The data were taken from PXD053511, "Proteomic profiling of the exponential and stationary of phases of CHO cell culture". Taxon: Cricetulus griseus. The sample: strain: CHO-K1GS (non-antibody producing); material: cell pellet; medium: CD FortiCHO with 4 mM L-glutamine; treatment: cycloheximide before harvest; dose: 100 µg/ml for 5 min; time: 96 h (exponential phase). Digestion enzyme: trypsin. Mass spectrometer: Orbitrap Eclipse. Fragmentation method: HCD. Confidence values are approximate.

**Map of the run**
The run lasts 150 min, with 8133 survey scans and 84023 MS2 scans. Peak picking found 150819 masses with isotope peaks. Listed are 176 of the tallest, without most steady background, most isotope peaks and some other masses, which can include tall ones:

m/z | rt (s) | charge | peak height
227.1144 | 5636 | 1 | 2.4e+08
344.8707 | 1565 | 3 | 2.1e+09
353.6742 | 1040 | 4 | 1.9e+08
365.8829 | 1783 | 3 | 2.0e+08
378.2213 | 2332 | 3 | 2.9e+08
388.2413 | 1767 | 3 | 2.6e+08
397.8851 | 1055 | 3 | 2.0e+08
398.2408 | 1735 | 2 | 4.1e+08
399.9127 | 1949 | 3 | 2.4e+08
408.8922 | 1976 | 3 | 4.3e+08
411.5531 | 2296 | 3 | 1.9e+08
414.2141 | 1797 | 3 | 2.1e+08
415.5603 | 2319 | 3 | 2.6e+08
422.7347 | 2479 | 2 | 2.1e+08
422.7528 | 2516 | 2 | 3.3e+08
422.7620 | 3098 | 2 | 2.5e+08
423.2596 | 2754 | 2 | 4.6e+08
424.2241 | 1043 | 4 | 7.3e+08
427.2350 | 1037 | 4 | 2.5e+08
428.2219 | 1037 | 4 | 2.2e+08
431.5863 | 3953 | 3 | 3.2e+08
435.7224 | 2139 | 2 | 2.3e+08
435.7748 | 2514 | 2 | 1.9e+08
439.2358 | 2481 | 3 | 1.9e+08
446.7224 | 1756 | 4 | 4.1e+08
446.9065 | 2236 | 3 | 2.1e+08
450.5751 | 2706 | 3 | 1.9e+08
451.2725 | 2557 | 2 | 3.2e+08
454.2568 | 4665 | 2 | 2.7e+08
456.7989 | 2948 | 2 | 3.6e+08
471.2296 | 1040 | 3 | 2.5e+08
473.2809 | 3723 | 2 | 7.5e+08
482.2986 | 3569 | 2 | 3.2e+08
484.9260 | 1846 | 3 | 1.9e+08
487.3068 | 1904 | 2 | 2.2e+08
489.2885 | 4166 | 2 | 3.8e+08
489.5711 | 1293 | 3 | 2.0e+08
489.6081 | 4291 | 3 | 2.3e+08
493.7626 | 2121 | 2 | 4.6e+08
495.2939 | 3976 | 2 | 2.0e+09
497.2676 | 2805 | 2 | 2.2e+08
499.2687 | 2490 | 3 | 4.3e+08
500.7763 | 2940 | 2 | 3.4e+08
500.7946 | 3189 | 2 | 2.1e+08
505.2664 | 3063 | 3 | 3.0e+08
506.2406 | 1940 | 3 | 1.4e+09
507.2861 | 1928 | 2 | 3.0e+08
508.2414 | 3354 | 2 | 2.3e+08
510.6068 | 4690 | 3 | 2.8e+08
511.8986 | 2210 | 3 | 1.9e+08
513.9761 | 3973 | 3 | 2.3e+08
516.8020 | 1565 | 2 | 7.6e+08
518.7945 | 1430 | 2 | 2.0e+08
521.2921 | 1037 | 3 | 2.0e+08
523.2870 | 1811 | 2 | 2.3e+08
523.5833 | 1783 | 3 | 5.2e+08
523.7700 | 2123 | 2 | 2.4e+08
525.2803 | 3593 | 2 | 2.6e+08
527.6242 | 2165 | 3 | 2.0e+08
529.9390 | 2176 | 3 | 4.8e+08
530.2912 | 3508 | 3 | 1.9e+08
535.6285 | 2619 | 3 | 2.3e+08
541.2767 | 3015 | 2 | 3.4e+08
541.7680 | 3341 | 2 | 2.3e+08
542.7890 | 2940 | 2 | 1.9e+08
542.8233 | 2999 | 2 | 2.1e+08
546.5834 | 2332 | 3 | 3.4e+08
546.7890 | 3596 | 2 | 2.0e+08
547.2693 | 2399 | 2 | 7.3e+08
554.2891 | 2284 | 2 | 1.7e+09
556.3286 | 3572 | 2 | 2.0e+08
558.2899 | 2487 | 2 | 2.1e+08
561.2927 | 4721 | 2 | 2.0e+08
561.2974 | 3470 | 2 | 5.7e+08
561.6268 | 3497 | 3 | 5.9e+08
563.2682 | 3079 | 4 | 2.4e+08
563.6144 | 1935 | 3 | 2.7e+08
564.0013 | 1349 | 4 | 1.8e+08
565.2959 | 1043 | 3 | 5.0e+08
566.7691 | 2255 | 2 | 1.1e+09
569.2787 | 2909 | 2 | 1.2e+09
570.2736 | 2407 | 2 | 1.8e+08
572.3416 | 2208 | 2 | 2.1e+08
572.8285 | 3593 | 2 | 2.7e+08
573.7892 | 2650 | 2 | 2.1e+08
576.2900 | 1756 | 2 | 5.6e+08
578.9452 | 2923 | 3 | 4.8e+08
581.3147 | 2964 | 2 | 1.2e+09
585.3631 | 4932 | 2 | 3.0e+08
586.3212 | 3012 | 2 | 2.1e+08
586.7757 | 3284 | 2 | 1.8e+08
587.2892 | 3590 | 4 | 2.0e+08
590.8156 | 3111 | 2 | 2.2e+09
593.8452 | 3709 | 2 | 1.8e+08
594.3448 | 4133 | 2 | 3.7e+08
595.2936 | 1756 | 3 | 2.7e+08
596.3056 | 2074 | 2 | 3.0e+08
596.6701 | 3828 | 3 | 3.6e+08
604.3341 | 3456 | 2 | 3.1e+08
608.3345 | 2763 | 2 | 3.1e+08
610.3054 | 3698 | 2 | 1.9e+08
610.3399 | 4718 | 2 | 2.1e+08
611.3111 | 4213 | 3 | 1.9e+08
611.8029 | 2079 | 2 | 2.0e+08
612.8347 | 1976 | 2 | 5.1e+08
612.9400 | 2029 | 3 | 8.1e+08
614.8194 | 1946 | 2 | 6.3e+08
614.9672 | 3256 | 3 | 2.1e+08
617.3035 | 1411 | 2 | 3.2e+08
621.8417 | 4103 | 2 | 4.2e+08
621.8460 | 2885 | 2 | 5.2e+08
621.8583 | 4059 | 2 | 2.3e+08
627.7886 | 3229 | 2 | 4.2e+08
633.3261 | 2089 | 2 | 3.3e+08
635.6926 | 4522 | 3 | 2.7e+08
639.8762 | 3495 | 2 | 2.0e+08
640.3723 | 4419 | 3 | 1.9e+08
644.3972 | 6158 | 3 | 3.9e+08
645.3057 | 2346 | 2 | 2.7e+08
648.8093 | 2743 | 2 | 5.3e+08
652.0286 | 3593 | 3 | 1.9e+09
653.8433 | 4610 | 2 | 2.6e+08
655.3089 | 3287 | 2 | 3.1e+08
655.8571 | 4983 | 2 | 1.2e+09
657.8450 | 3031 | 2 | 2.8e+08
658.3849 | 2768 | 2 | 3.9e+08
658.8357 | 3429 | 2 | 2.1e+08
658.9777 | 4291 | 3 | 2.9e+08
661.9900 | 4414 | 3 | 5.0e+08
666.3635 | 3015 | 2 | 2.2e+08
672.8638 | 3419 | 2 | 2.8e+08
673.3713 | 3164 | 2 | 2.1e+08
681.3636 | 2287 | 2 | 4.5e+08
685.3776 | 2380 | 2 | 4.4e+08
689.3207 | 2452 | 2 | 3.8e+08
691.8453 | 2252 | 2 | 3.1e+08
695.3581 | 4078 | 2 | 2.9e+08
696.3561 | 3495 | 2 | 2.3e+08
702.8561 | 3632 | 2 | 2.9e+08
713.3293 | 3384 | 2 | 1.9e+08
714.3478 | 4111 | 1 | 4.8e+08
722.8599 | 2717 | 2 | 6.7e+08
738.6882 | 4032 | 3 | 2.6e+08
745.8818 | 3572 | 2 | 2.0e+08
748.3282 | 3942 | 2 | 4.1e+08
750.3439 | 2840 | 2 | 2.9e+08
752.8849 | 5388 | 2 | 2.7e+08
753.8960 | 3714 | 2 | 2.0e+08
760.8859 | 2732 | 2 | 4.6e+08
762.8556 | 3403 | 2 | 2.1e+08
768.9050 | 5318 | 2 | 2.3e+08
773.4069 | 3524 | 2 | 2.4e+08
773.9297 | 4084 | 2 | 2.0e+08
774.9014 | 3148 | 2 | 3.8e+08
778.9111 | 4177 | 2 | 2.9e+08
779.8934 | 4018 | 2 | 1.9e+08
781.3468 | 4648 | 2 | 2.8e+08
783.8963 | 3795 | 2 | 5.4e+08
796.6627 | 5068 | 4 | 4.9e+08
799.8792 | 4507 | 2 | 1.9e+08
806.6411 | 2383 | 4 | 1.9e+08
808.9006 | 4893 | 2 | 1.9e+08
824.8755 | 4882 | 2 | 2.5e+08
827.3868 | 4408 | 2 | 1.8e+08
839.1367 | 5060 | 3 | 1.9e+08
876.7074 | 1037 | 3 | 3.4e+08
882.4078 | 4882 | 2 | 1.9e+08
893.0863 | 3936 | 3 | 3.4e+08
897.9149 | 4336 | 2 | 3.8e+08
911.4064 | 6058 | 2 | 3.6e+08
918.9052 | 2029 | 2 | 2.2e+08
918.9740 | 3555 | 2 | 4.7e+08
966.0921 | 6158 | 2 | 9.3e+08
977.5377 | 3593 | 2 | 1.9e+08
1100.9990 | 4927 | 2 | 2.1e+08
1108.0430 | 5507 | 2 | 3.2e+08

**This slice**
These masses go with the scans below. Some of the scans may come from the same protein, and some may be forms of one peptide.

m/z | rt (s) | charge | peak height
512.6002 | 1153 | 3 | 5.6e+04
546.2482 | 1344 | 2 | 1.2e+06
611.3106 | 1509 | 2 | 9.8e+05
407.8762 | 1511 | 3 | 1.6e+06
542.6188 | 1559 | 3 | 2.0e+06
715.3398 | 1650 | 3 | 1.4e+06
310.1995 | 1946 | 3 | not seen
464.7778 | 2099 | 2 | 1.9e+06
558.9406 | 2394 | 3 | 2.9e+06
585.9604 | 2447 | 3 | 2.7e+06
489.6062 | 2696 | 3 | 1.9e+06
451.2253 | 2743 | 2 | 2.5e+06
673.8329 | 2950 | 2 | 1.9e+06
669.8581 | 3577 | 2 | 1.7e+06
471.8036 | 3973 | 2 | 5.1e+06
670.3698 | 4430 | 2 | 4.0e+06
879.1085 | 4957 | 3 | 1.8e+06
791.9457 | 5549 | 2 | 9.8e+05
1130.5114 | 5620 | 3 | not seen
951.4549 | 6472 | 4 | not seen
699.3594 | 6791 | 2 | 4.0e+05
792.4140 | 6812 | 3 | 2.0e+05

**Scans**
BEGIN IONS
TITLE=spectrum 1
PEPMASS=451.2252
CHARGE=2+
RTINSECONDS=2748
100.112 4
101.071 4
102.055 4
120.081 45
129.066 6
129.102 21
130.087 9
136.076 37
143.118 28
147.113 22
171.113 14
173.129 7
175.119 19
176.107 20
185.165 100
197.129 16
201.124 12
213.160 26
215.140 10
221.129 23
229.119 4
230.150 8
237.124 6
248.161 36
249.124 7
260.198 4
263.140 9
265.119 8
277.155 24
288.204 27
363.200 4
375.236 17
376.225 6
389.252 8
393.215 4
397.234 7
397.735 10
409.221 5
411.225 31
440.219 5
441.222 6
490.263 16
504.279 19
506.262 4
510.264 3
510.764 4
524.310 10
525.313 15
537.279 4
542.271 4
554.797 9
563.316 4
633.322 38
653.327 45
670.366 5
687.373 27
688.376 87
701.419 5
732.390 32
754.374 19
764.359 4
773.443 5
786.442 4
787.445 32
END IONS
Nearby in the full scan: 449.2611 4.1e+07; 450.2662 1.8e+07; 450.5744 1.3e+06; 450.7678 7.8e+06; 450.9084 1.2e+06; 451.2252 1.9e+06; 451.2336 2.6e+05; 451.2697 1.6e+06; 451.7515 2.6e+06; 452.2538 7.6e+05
Possible sequences:
* FTYDLSR (0.99)
From: Golgi membrane protein 1 (LOC100772389, A0A8C2MS86)
Annotated peaks: imm. F 120.08, imm. Y 136.08, y1 175.12, a2 221.13, y4-NH3++ 237.12, b2 249.12, y3 375.24, y4 490.26, y5 653.33, y6 754.37
Probable co-eluting peptide: IVYLYTK (2+), giving y1 147.11, b2 213.16, y2 248.16, b3 376.23, y3 411.23, y4 524.31, y5 687.37, y6 786.44

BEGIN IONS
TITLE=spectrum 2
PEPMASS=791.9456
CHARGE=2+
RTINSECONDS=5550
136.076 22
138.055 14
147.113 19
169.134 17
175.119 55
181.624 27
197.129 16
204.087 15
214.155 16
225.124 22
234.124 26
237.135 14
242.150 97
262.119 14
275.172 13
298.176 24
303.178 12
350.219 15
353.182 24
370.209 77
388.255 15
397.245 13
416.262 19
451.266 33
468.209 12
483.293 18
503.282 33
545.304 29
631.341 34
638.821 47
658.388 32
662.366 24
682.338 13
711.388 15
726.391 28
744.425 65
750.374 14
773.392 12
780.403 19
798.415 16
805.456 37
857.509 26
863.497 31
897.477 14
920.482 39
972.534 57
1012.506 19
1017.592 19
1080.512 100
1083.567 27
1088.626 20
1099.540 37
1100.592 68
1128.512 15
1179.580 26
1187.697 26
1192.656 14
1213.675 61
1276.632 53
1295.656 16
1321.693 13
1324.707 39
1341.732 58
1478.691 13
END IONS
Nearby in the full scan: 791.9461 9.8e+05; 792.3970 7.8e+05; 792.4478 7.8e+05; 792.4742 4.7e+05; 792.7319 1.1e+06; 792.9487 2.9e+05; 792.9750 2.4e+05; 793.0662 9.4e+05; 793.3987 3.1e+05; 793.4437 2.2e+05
Possible sequences:
* IQQLQDILQDLQK (0.99)
From: Ankycorbin (I79_011173, G3HKF3)
Annotated peaks: y1 147.11, a2 214.16, b2-NH3 225.12, b2 242.15, y2 275.17, b3-NH3 353.18, b3 370.21, y3 388.26, b4 483.29, y4 503.28, y5 631.34, y11-H2O++ 662.37, y6 744.43, y7 857.51, y8 972.53, y9-NH3 1083.57, y9 1100.59, y10 1213.68, y11-NH3 1324.71, y11 1341.73
Probable co-eluting peptide: VHLTPYSVDSPVC[Carbamidomethyl]DFLELQR (3+), giving y1 175.12, b2 237.14, y2 303.18, b3 350.22, y3 416.26, b4 451.27, y4 545.30, y5 658.39, b7 798.42, y6 805.46, b8 897.48, y7 920.48, b9 1012.51, y8 1080.51, b10 1099.54, y9 1179.58, y10 1276.63, b12 1295.66, y12 1478.69

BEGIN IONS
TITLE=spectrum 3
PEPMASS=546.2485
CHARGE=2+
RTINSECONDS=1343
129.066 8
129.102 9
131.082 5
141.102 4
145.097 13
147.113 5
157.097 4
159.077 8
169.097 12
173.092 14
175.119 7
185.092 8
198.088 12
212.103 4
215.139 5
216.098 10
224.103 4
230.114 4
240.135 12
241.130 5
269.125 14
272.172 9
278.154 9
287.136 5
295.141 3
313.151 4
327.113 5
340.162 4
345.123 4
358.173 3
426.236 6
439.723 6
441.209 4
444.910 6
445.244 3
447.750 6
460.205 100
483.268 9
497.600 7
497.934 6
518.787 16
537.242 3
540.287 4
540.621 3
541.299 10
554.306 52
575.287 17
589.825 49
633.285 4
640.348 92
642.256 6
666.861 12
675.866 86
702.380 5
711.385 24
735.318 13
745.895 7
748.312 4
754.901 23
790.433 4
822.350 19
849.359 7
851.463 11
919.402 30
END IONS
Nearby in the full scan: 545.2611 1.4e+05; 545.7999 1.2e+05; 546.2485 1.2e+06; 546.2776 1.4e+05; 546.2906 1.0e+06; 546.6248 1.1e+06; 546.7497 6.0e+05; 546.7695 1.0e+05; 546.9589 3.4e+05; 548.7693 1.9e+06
Possible sequences:
* ATPSC[Carbamidomethyl]PAEMK (0.99)
From: Transmembrane protein 214 (Tmem214, A0A8C2MYY7)
Annotated peaks: y1-H2O 129.10, a2 145.10, y1 147.11, b2 173.09, y2 278.15, internal PSC[Carbamidomethyl]-H2O 327.11, internal PSC[Carbamidomethyl] 345.12, y8++ 460.21, p-H2O++ 537.24, y5 575.29, internal PSC[Carbamidomethyl]PAE 642.26, y6 735.32, y7 822.35, y8 919.40
Probable co-eluting peptide: GASAATAAAASPRPPQGR (3+), giving b2 129.07, y1 175.12, b3 216.10, b4 287.14, b5 358.17, y5 554.31

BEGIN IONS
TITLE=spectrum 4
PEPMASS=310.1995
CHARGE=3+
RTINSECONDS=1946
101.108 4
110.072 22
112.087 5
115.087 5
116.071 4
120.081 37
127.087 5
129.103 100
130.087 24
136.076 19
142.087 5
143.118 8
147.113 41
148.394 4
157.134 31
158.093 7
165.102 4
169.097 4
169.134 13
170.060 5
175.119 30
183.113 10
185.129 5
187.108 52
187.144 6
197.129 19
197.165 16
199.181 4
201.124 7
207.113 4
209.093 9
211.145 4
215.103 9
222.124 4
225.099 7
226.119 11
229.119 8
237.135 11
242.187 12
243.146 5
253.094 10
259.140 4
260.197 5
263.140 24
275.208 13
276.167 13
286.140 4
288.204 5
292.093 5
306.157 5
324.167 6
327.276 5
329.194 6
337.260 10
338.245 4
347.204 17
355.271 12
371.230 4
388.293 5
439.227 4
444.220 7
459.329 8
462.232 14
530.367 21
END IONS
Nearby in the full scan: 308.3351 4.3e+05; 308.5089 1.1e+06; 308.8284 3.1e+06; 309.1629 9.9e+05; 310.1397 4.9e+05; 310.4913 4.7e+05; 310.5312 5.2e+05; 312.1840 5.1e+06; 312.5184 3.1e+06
Possible sequences:
* ALDVAALKK (0.99)
From: Transmembrane protein 214 (Tmem214, A0A8C2MYY7)
Annotated peaks: imm. K 101.11, y1-H2O 129.10, y1-NH3 130.09, y1 147.11, a2 157.13, b2 185.13, y2 275.21, y3 388.29, y4 459.33, y5 530.37

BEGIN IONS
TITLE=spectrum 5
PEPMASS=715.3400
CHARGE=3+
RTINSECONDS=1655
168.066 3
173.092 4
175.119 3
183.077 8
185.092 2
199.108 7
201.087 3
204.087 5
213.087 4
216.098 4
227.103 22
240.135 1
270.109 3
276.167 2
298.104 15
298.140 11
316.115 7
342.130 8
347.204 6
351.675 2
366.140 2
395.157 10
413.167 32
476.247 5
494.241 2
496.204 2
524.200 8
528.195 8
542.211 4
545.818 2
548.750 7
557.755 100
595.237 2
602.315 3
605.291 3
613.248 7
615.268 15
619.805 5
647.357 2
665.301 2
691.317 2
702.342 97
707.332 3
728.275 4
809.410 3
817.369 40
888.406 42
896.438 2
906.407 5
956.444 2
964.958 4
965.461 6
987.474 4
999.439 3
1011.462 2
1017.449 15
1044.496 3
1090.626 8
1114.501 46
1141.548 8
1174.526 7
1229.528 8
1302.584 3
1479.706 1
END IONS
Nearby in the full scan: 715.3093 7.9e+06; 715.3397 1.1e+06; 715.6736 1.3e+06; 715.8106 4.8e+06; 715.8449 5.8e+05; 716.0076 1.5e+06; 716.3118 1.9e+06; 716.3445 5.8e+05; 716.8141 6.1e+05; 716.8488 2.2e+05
Possible sequences:
* SQPNHTPSGPPGPSSNPVSN[Deamidated]GK (0.30)
From: Nucleic acid binding protein 2 (A0A8C2MWA1), if the peptide is right
Annotated peaks: b2 216.10, y10++ 494.24, y6 602.32, y13++ 619.81, b6 665.30, b9 906.41, y20-NH3++ 956.44, y20++ 964.96, y20++ isotope 965.46, y10 987.47, y11 1044.50, y12 1141.55, y16 1479.71

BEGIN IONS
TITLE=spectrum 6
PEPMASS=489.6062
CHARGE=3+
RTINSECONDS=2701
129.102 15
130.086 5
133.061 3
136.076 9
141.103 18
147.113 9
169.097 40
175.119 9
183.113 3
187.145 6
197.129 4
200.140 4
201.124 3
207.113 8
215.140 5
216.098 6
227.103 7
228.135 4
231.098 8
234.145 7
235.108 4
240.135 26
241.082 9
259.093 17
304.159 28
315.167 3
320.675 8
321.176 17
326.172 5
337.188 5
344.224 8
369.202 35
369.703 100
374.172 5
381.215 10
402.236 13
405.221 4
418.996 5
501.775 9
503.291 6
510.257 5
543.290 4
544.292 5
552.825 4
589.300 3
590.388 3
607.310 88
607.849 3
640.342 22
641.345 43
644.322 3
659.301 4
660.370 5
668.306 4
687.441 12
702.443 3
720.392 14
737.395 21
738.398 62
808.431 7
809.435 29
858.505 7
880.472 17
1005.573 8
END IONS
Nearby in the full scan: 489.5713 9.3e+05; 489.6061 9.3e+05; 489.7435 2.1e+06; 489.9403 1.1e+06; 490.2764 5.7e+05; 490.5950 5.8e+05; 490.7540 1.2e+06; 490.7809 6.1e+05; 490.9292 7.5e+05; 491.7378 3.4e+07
Possible sequences:
* FSQVFGNPTTLKK (0.90)
From: Transmembrane protein 186 (Tmem186, G3GVN1)
Annotated peaks: y1-H2O 129.10, y1-NH3 130.09, y1 147.11, a2 207.11, b2 235.11, y6++ 344.22, y9++ 503.29, y10++ 552.83, y5 590.39, y11-H2O++ 607.85, y12++ 660.37, y6 687.44, y8 858.51, y9 1005.57

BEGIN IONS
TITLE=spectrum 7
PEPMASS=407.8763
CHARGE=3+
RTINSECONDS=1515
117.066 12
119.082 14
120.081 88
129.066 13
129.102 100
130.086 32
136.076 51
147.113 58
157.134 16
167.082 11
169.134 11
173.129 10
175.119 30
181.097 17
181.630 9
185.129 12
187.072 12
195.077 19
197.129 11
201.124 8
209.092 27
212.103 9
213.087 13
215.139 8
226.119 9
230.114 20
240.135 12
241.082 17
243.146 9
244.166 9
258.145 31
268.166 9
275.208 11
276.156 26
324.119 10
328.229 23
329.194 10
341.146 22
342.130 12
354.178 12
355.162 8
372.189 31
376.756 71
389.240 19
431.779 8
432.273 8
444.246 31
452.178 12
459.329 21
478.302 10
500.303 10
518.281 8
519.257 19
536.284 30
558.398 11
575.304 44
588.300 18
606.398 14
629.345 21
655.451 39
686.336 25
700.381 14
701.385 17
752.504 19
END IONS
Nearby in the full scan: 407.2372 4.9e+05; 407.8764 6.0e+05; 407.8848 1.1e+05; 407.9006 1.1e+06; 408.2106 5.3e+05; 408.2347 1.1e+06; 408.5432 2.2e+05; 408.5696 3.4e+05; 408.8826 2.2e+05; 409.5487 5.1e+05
Possible sequences:
* KNEFQGELEK (0.99)
From: Golgi membrane protein 1 (LOC100772389, A0A8C2MS86)
Annotated peaks: imm. F 120.08, y1-H2O 129.10, y1-NH3 130.09, y1 147.11, b2-NH3 226.12, b2 243.15, y2-H2O 258.15, y2 276.16, b3-H2O 354.18, b3-NH3 355.16, b3 372.19, y3 389.24, y4 518.28, b4 519.26, y5 575.30

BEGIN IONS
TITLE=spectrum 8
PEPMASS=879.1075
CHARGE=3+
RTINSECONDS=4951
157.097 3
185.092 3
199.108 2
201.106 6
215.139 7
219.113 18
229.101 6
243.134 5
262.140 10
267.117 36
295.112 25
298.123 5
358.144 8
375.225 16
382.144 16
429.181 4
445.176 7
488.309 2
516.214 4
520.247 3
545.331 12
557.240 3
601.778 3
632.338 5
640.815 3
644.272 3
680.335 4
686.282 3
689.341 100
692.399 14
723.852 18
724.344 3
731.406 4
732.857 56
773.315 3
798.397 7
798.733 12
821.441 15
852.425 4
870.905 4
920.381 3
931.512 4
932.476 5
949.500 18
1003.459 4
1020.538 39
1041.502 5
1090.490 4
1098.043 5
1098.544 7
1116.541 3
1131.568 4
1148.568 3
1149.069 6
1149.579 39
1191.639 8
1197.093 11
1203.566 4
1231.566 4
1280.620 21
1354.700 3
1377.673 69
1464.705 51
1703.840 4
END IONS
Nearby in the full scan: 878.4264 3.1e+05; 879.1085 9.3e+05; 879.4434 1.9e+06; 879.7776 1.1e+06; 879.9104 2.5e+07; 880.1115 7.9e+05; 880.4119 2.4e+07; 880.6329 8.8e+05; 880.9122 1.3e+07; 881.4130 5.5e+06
Possible sequences:
* IEPTLSQYPHDYPYSLVSQELR (0.90)
From: Transmembrane protein 214 (Tmem214, A0A8C2MYY7)
Annotated peaks: a2 215.14, b2 243.13, y5 632.34, y6 731.41, y20+++ 798.40, y20+++ isotope 798.73, y14++ 852.43, b8 932.48, y17++ 1041.50, y18++ 1098.04, y18++ isotope 1098.54, y19++ 1148.57, y19++ isotope 1149.07, y10 1191.64, y20++ 1197.09, y11 1354.70, y14 1703.84
Probable co-eluting peptide: YMSPMEAQEFGILDK (2+), giving y2 262.14, b2 295.11, y3 375.23, b3 382.14, y4 488.31, y5 545.33, y6 692.40, y7 821.44, y8 949.50, y9 1020.54, y10 1149.58, y11 1280.62, y12 1377.67, y13 1464.71

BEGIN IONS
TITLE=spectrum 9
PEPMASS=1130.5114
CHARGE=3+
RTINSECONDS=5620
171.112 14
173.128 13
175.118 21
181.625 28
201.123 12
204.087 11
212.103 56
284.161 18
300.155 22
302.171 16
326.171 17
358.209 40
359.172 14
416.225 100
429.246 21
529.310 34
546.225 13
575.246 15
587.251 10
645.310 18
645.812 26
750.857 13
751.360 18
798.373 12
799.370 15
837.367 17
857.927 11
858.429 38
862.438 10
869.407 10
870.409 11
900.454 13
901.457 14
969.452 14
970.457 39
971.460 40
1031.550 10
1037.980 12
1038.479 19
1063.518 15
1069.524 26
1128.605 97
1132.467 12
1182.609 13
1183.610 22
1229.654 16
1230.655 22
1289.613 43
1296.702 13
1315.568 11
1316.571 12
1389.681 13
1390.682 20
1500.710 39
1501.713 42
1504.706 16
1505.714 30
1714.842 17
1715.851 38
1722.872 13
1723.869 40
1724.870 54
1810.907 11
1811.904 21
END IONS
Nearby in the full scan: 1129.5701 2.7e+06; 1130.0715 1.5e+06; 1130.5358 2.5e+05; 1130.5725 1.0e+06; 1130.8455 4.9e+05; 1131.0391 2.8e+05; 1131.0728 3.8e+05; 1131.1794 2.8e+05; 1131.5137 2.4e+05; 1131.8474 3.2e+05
Possible sequences:
* IGEFC[Carbamidomethyl]MVYSEVPNFSEPNPEYNTQQAPNK (0.90)
From: Nucleic acid binding protein 2 (A0A8C2MWA1)
Annotated peaks: b2 171.11, b3 300.16, y3 358.21, y4 429.25, y11++ 645.31, y11++ isotope 645.81, y13++ 750.86, y13++ isotope 751.36, b7 837.37, y8 900.45, y8 isotope 901.46, y18++ 1037.98, y18++ isotope 1038.48, y9 1063.52, y11 1289.61, b11 1315.57, b11 isotope 1316.57, y13 1500.71, y13 isotope 1501.71
Probable co-eluting peptide: GLEMDPIDC[Carbamidomethyl]TPPEYILPGSR (2+), giving y1 175.12, y4 416.23, y5 529.31, b5 546.23, y9 1031.55, y10 1128.61, b10 1132.47, y11 1229.65, y12 1389.68, y13 1504.71, y15 1714.84

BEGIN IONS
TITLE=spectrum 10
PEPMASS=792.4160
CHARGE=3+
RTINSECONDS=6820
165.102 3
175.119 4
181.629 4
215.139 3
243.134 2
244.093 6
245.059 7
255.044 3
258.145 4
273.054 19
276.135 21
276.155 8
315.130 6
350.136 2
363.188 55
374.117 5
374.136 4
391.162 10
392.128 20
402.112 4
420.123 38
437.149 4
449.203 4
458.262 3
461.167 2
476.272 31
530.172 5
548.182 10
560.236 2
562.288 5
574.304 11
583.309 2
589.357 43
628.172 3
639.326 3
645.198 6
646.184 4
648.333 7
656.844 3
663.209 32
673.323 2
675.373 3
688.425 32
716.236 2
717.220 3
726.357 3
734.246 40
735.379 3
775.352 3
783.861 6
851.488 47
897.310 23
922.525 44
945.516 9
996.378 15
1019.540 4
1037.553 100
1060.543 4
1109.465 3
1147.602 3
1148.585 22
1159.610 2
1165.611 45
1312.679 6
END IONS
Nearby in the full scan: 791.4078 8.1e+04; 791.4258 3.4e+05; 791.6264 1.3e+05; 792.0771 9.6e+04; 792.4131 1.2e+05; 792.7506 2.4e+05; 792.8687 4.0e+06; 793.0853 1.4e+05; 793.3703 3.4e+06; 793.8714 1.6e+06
Possible sequences:
* ELLGSLTQC[Carbamidomethyl]LTVDPLSTSVWR (0.90)
From: Transmembrane protein 214 (Tmem214, A0A8C2MYY7)
Annotated peaks: y1 175.12, a2 215.14, b2 243.13, y6 735.38, y8 945.52, y9 1060.54, y10 1159.61

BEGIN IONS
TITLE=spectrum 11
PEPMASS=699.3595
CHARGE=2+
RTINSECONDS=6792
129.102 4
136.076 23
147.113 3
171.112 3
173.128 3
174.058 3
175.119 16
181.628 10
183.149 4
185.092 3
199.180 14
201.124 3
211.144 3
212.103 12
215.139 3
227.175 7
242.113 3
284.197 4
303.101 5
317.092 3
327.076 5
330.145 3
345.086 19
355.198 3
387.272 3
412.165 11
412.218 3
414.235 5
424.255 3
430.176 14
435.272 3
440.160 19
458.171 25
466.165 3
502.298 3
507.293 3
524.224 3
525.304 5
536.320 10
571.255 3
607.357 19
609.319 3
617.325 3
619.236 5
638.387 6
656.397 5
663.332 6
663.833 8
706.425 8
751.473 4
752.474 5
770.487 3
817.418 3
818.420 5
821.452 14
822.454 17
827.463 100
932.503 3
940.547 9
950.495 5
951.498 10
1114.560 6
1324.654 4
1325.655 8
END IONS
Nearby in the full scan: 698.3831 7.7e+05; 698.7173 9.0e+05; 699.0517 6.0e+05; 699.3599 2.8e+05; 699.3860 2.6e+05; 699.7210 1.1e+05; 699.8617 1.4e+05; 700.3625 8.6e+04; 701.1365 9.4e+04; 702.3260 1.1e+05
Possible sequences: unidentified
Part of the spectrum fits: LIGLSATLPNYEDVATFLR (3+), giving y1 175.12, b2 227.18, b3 284.20, y3 435.27, y4 536.32, y5 607.36, b7 656.40, y6 706.43, y7 821.45, y8 950.50, y11 1324.65

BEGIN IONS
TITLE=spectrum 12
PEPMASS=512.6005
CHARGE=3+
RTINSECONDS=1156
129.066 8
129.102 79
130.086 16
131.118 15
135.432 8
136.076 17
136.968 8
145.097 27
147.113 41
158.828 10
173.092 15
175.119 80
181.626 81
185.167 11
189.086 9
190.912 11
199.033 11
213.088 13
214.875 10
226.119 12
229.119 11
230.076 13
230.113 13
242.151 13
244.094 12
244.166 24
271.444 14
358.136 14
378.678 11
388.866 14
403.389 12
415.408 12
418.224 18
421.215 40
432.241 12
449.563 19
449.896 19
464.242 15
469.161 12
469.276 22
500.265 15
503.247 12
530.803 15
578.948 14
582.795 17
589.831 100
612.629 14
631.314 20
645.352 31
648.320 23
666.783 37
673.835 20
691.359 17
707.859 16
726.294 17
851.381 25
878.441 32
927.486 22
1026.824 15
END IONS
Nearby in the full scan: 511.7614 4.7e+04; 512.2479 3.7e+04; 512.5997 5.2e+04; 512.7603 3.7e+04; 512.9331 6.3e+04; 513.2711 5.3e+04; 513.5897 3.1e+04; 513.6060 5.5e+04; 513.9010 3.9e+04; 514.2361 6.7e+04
Possible sequences:
* NDQPQQDLKPQPK (0.99)
From: Golgi membrane protein 1 (LOC100772389, A0A8C2MS86)
Annotated peaks: y1-H2O 129.10, y1-NH3 130.09, y1 147.11, b2 230.08, y2 244.17, b3 358.14, y4 469.28, b10++ 582.80, y10++ 589.83, y11-NH3++ 645.35

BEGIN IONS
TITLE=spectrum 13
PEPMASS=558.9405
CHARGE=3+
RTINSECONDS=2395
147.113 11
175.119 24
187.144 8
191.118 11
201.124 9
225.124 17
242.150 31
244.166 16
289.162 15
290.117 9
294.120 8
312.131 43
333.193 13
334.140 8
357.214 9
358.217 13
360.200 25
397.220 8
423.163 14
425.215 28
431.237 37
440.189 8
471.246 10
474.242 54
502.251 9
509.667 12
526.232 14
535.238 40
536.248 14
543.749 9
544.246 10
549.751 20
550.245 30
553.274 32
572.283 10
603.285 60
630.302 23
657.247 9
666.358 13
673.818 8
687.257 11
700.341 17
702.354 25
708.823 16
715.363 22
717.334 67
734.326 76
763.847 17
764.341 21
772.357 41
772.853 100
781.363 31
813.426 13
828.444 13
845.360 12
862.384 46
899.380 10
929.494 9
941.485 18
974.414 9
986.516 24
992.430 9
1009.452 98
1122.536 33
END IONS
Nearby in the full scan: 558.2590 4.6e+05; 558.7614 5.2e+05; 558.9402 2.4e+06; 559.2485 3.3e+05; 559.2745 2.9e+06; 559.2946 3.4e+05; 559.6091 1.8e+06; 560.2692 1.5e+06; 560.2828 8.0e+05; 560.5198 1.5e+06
Possible sequences:
* IQSSHIFQMENANR (0.99)
From: Golgi membrane protein 1 (LOC100772389, A0A8C2MS86)
Annotated peaks: y1 175.12, b2-NH3 225.12, b2 242.15, y2 289.16, internal SSH-H2O 294.12, internal SSH 312.13, y3 360.20, internal SSHI 425.22, internal QSSH 440.19, b8++ 471.25, y4 474.24, b5-NH3 536.25, b5 553.27, y5 603.29, y10++ 630.30, b6 666.36, y11++ 673.82, y12-NH3++ 708.82, y12++ 717.33, y6 734.33, y13-H2O++ 772.36, y13-NH3++ 772.85, y13++ 781.36, b7 813.43, y7-NH3 845.36, y7 862.38, b8 941.49, y8-NH3 992.43, y8 1009.45, y9 1122.54

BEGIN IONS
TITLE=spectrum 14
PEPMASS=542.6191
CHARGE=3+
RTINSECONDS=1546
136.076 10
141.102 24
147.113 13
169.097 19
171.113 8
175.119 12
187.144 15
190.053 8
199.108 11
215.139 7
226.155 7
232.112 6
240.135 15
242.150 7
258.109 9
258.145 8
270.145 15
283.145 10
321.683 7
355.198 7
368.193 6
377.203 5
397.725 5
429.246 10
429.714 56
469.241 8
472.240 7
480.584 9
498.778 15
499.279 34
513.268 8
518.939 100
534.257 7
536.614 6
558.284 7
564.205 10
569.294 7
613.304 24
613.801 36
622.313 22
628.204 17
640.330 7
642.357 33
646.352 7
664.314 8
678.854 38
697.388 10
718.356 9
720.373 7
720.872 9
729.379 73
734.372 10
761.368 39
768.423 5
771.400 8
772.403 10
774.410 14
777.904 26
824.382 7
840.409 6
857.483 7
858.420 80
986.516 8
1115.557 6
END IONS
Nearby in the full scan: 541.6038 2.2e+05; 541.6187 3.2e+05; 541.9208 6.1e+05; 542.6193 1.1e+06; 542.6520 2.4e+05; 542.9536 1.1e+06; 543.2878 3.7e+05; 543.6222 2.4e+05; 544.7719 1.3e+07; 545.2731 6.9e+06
Possible sequences:
* APTLQEKPPGTETEK (0.99)
From: Transmembrane protein 186 (Tmem186, G3GVN1)
Annotated peaks: a2 141.10, y1 147.11, b2 169.10, internal PT-CO 171.11, internal TL-CO 187.14, internal PT 199.11, internal TL 215.14, internal KP 226.16, a3 242.15, internal QE 258.11, y2-H2O 258.15, b3 270.15, internal EKP 355.20, y3 377.20, y8++ 429.71, internal TLQE 472.24, y14+++ 518.94, p-H2O+++ 536.61, y10++ 558.28, internal PTLQE 569.29, y11-H2O++ 613.30, y11-NH3++ 613.80, y11++ 622.31, b6 640.33, y6 664.31, y12++ 678.85, internal PTLQEK 697.39, y13-H2O++ 720.37, y13-NH3++ 720.87, y13++ 729.38, y7 761.37, b7 768.42, y14++ 777.90, y8-H2O 840.41, y8 858.42, y9 986.52, y10 1115.56

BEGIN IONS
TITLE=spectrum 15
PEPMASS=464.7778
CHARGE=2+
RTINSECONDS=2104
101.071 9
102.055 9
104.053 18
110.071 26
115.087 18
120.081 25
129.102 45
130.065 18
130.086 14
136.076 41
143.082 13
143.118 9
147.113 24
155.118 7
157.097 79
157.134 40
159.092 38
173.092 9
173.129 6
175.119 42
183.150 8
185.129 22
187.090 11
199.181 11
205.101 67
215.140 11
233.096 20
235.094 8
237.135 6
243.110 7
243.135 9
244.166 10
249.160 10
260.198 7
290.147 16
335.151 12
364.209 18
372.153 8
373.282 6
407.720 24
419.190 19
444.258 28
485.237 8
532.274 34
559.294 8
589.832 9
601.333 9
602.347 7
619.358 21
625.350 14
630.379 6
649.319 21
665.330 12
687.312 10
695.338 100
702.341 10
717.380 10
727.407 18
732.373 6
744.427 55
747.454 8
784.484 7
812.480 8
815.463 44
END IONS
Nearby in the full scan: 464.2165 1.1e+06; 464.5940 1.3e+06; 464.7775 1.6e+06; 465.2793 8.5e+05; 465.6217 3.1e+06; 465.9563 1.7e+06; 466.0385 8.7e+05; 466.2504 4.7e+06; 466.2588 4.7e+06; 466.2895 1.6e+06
Possible sequences:
* LANQELLK (0.99)
From: Transmembrane protein 214 (Tmem214, A0A8C2MYY7)
Annotated peaks: imm. Q 101.07, imm. E 102.06, y1-H2O 129.10, y1-NH3 130.09, y1 147.11, a2 157.13, b2 185.13, y2 260.20, internal NQE 372.15, y3 373.28, internal NQEL 485.24, y5 630.38, y6-NH3 727.41, y6 744.43, y7 815.46

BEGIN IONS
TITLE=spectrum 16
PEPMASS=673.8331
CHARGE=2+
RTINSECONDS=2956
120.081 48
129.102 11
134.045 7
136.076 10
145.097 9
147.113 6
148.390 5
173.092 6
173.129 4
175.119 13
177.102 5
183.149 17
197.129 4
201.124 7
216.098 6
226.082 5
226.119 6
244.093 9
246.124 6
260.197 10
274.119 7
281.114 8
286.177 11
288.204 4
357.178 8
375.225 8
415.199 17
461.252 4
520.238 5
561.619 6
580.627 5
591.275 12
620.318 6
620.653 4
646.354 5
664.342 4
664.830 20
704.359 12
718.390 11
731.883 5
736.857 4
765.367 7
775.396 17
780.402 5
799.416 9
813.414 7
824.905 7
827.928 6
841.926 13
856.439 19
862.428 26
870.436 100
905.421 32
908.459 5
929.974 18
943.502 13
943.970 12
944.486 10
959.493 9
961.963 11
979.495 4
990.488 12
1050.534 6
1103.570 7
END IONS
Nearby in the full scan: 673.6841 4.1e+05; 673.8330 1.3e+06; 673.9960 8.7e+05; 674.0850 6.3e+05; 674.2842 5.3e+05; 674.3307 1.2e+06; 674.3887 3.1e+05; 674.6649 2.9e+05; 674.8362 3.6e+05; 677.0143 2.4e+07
Possible sequences:
* QDLQSALAESER (0.99)
From: Ankycorbin (I79_011173, G3HKF3)
Annotated peaks: y1 175.12, a2 216.10, b2-H2O 226.08, b2 244.09, b3 357.18, y4 520.24, y5 591.28, p-H2O++ 664.83, y6 704.36, y7 775.40, y8 862.43, y9 990.49, y10 1103.57

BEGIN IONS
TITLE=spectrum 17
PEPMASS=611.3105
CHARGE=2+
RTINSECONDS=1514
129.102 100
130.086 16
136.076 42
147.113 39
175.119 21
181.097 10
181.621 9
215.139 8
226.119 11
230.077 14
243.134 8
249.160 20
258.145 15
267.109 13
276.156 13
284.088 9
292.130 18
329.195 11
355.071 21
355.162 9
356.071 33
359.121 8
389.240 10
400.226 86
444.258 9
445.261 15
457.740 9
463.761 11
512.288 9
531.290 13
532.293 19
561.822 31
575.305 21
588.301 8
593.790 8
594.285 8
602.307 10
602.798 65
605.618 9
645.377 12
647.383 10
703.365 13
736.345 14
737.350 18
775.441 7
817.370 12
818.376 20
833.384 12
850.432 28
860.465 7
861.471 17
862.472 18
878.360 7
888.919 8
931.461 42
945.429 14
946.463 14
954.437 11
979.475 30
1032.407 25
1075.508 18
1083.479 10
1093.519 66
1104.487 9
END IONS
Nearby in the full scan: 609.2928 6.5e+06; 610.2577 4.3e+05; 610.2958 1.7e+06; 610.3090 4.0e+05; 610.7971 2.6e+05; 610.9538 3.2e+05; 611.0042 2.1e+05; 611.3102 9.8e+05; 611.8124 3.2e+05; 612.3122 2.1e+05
Same neutral mass as scan 7, in a different charge state and at about the same time. Recurring here: scan 7's y1, y2, y3 and y5.
Possible sequences:
* KNEFQGELEK (0.99)
From: Golgi membrane protein 1 (LOC100772389, A0A8C2MS86)
Annotated peaks: y1-H2O 129.10, y1-NH3 130.09, y1 147.11, b2-NH3 226.12, y2-H2O 258.15, y2 276.16, b3-NH3 355.16, y3 389.24, y5 575.31, p-H2O++ 602.31, p-NH3++ 602.80, y6 703.37, b7 833.38, y7 850.43, b8 946.46, y8 979.48, b9 1075.51, y9 1093.52

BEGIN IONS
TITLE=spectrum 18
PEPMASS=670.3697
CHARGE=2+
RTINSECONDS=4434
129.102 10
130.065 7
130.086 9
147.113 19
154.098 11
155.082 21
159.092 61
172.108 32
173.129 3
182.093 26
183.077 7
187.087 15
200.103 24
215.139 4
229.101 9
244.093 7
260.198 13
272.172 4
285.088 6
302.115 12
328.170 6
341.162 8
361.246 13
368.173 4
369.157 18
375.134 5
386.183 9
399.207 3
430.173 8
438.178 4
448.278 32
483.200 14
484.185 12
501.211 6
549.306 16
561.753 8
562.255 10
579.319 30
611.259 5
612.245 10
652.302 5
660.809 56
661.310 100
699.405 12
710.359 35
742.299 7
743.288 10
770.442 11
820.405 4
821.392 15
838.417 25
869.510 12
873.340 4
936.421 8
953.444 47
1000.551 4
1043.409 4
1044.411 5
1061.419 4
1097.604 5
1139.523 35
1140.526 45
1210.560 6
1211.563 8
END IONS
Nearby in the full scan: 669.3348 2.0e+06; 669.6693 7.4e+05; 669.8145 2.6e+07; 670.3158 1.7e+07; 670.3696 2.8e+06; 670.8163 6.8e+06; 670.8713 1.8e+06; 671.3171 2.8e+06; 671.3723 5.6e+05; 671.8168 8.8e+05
Possible sequences:
* LEPMVAPDLNLK (0.90)
From: SEC23-interacting protein isoform X1 (Sec23ip, A0A8C2MIY7)
Annotated peaks: y1-H2O 129.10, y1-NH3 130.09, y1 147.11, a2 215.14, y2 260.20, y10++ 549.31, y6 699.41, y7 770.44, y8 869.51, y9 1000.55, y10 1097.60
Probable co-eluting peptide: QAWDQMMSTLK (2+), giving b2 200.10, y3 361.25, b3 386.18, y4 448.28, b4 501.21, y5 579.32, y6 710.36, y7 838.42, y8 953.44, y9 1139.52, y10 1210.56

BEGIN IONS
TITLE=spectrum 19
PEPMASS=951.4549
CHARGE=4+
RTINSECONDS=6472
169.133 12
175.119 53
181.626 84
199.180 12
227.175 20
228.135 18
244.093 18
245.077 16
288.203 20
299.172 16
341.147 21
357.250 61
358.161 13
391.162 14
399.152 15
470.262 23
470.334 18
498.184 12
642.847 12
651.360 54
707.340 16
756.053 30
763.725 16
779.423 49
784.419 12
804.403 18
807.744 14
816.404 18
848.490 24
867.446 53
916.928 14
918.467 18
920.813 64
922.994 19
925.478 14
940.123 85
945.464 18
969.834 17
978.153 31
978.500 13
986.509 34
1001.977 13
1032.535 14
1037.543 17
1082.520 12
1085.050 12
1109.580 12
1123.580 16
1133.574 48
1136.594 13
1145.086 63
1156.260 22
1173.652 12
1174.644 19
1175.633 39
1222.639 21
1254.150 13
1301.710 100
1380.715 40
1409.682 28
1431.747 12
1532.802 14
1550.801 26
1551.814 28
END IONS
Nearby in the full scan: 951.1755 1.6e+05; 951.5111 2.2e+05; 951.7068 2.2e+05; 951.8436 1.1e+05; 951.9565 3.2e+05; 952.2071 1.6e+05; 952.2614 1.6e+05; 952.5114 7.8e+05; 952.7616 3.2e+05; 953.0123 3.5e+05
Possible sequences:
* GIDDNLDEIPDGEMPQVDHLVFMVHGIGPVC[Carbamidomethyl]DLR (0.90)
From: SEC23-interacting protein isoform X1 (Sec23ip, A0A8C2MIY7)
Annotated peaks: y1 175.12, internal GIG 228.14, y2 288.20, internal LDE 358.16, internal PDGE 399.15, b5-NH3 498.18, y20+++ 763.73, y7 816.40, y16++ 925.48, y25+++ 940.12, y9 986.51, y18++ 1032.54, y10 1123.58, y20++ 1145.09, y11 1222.64, y25++ 1409.68
Probable co-eluting peptide: IANLMHVPPSLFTEPNEISQYLPIK (3+), giving b3 299.17, y3 357.25, y4 470.33, b7 779.42, y7 848.49, b11 1173.65, y11 1301.71, b14 1550.80

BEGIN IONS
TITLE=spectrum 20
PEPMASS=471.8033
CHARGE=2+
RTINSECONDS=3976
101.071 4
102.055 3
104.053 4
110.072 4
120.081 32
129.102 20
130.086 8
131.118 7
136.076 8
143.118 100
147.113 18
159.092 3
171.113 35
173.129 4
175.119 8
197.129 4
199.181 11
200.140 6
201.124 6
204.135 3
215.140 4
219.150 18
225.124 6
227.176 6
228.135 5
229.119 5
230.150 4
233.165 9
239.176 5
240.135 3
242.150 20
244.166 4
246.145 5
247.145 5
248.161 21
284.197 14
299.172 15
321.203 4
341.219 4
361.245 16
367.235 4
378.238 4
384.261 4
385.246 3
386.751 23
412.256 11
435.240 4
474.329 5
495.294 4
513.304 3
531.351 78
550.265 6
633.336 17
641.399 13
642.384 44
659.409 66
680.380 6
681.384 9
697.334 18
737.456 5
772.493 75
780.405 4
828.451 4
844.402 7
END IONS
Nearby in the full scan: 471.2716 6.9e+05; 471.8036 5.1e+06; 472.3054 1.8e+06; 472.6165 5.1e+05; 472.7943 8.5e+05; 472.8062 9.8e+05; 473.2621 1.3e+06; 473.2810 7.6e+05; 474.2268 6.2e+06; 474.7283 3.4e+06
Possible sequences:
* GIIQGLLTK (0.99)
From: Transmembrane protein 214 (Tmem214, A0A8C2MYY7)
Annotated peaks: imm. Q 101.07, y1-H2O 129.10, y1-NH3 130.09, a2 143.12, y1 147.11, b2 171.11, internal LT-H2O 197.13, internal II-CO 199.18, internal LT 215.14, internal II 227.18, y2-H2O 230.15, internal IQ 242.15, y2 248.16, b3 284.20, internal IQG 299.17, y6-H2O++ 321.20, y3 361.25, y7-NH3++ 378.24, a4 384.26, internal GLLT 385.25, y7++ 386.75, b4 412.26, y4 474.33, y5 531.35, y6-H2O 641.40, y6-NH3 642.38, y6 659.41, y7 772.49

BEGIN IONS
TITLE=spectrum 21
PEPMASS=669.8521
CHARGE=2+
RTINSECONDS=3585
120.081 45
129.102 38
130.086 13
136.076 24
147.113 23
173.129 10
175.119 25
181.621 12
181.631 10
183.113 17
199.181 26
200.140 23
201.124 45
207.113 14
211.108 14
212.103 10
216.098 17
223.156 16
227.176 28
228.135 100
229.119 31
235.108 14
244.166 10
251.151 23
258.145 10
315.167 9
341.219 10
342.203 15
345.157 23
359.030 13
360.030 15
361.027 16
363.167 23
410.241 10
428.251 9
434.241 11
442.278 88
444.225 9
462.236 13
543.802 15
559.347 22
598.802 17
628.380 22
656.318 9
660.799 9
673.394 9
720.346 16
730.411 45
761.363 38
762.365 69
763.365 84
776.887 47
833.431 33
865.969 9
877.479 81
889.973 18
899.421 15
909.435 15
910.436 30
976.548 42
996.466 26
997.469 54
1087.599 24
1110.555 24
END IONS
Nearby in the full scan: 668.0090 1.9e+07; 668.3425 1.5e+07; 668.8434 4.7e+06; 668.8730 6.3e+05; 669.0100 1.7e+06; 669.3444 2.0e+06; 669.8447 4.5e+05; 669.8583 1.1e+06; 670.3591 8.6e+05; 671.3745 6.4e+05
Against scan 6, the neutral mass is about 128.11 Da lighter. The peaks in common include that scan's b2 and y1. Moved by the same mass: that scan's y6 to 559.35 (y5 here), y8 to 730.41 (y7 here), y9 to 877.48 (y8 here).
Possible sequences:
* FSQVFGNPTTLK (0.90)
From: Transmembrane protein 186 (Tmem186, G3GVN1)
Annotated peaks: imm. F 120.08, y1-H2O 129.10, y1-NH3 130.09, y1 147.11, a2 207.11, b2 235.11, internal SQV 315.17, b3-H2O 345.16, b3 363.17, a4 434.24, b4-H2O 444.23, b4 462.24, y10-H2O++ 543.80, y5 559.35, y6 673.39, y7 730.41, b7-H2O 762.37, y8 877.48, y9 976.55

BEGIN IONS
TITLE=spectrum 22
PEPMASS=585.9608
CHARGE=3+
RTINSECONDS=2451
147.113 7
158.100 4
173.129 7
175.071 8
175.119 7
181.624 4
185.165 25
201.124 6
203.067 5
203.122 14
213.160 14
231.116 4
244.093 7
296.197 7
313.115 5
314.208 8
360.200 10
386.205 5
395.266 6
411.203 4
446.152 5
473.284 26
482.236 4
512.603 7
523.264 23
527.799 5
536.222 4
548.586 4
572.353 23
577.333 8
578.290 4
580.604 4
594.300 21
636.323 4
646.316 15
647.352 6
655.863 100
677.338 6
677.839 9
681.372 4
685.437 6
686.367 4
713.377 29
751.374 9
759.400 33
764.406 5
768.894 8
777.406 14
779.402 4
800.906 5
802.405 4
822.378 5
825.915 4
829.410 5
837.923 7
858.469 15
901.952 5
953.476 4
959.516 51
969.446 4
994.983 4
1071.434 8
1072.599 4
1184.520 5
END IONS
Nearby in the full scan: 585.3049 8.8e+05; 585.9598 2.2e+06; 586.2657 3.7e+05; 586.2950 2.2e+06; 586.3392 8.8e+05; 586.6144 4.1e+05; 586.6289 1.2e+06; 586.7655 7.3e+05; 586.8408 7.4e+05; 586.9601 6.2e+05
Possible sequences:
* DSQDPERDQLVIQGR (0.99)
From: Golgi membrane protein 1 (LOC100772389, A0A8C2MS86)
Annotated peaks: a2 175.07, y1 175.12, b2 203.07, b3-H2O 313.12, y3 360.20, b4 446.15, y4 473.28, b9++ 536.22, y5 572.35, y11-NH3++ 647.35, y11++ 655.86, y6 685.44, y12++ 713.38, y13-NH3++ 768.89, y13++ 777.41, b9 1071.43, b10 1184.52

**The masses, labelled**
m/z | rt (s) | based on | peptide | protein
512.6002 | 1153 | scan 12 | NDQPQQDLKPQPK | Golgi membrane protein 1 (A0A8C2MS86)
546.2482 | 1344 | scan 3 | ATPSC[Carbamidomethyl]PAEMK | Tmem214
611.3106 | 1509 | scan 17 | KNEFQGELEK | Golgi membrane protein 1 (A0A8C2MS86)
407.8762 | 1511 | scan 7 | KNEFQGELEK | Golgi membrane protein 1 (A0A8C2MS86)
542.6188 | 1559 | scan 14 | APTLQEKPPGTETEK | Tmem186
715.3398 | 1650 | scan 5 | SQPNHTPSGPPGPSSNPVSN[Deamidated]GK (only a guess) | Nucleic acid binding protein 2 (A0A8C2MWA1), if the peptide is right
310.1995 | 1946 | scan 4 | ALDVAALKK | Tmem214
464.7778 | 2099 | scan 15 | LANQELLK | Tmem214
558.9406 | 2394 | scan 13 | IQSSHIFQMENANR | Golgi membrane protein 1 (A0A8C2MS86)
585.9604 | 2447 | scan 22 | DSQDPERDQLVIQGR | Golgi membrane protein 1 (A0A8C2MS86)
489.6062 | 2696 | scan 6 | FSQVFGNPTTLKK | Tmem186
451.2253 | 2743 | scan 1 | FTYDLSR | Golgi membrane protein 1 (A0A8C2MS86)
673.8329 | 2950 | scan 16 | QDLQSALAESER | Ankycorbin (G3HKF3)
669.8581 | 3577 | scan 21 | FSQVFGNPTTLK | Tmem186
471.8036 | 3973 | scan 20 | GIIQGLLTK | Tmem214
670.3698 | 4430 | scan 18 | LEPMVAPDLNLK | Sec23ip
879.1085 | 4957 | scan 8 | IEPTLSQYPHDYPYSLVSQELR | Tmem214
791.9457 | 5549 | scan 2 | IQQLQDILQDLQK | Ankycorbin (G3HKF3)
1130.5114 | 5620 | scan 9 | IGEFC[Carbamidomethyl]MVYSEVPNFSEPNPEYNTQQAPNK | Nucleic acid binding protein 2 (A0A8C2MWA1)
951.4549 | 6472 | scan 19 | GIDDNLDEIPDGEMPQVDHLVFMVHGIGPVC[Carbamidomethyl]DLR | Sec23ip
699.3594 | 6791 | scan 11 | unknown | -
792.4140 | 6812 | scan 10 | ELLGSLTQC[Carbamidomethyl]LTVDPLSTSVWR | Tmem214

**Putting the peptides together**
- Scans 1, 7, 12, 13, 17 and 22: 5 peptides of Golgi membrane protein 1 (LOC100772389, A0A8C2MS86). These scans cover residues 67-76, 84-97, 152-158, 194-206 and 299-313 of its 393 residues.
- Scans 2 and 16: 2 peptides of Ankycorbin (I79_011173, G3HKF3). These scans cover residues 401-413 and 507-518 of its 949 residues.
- Scans 3, 4, 8, 10, 15 and 20: 6 peptides of Transmembrane protein 214 (Tmem214, A0A8C2MYY7). These scans cover residues 116-124, 157-187, 372-381, 383-403 and 444-451 of its 686 residues.
- Scans 6, 14 and 21: 3 peptides of Transmembrane protein 186 (Tmem186, G3GVN1). These scans cover residues 61-75 and 222-234 of its 236 residues.
- Scans 18 and 19: 2 peptides of SEC23-interacting protein isoform X1 (Sec23ip, A0A8C2MIY7). These scans cover residues 424-457 and 828-839 of its 996 residues.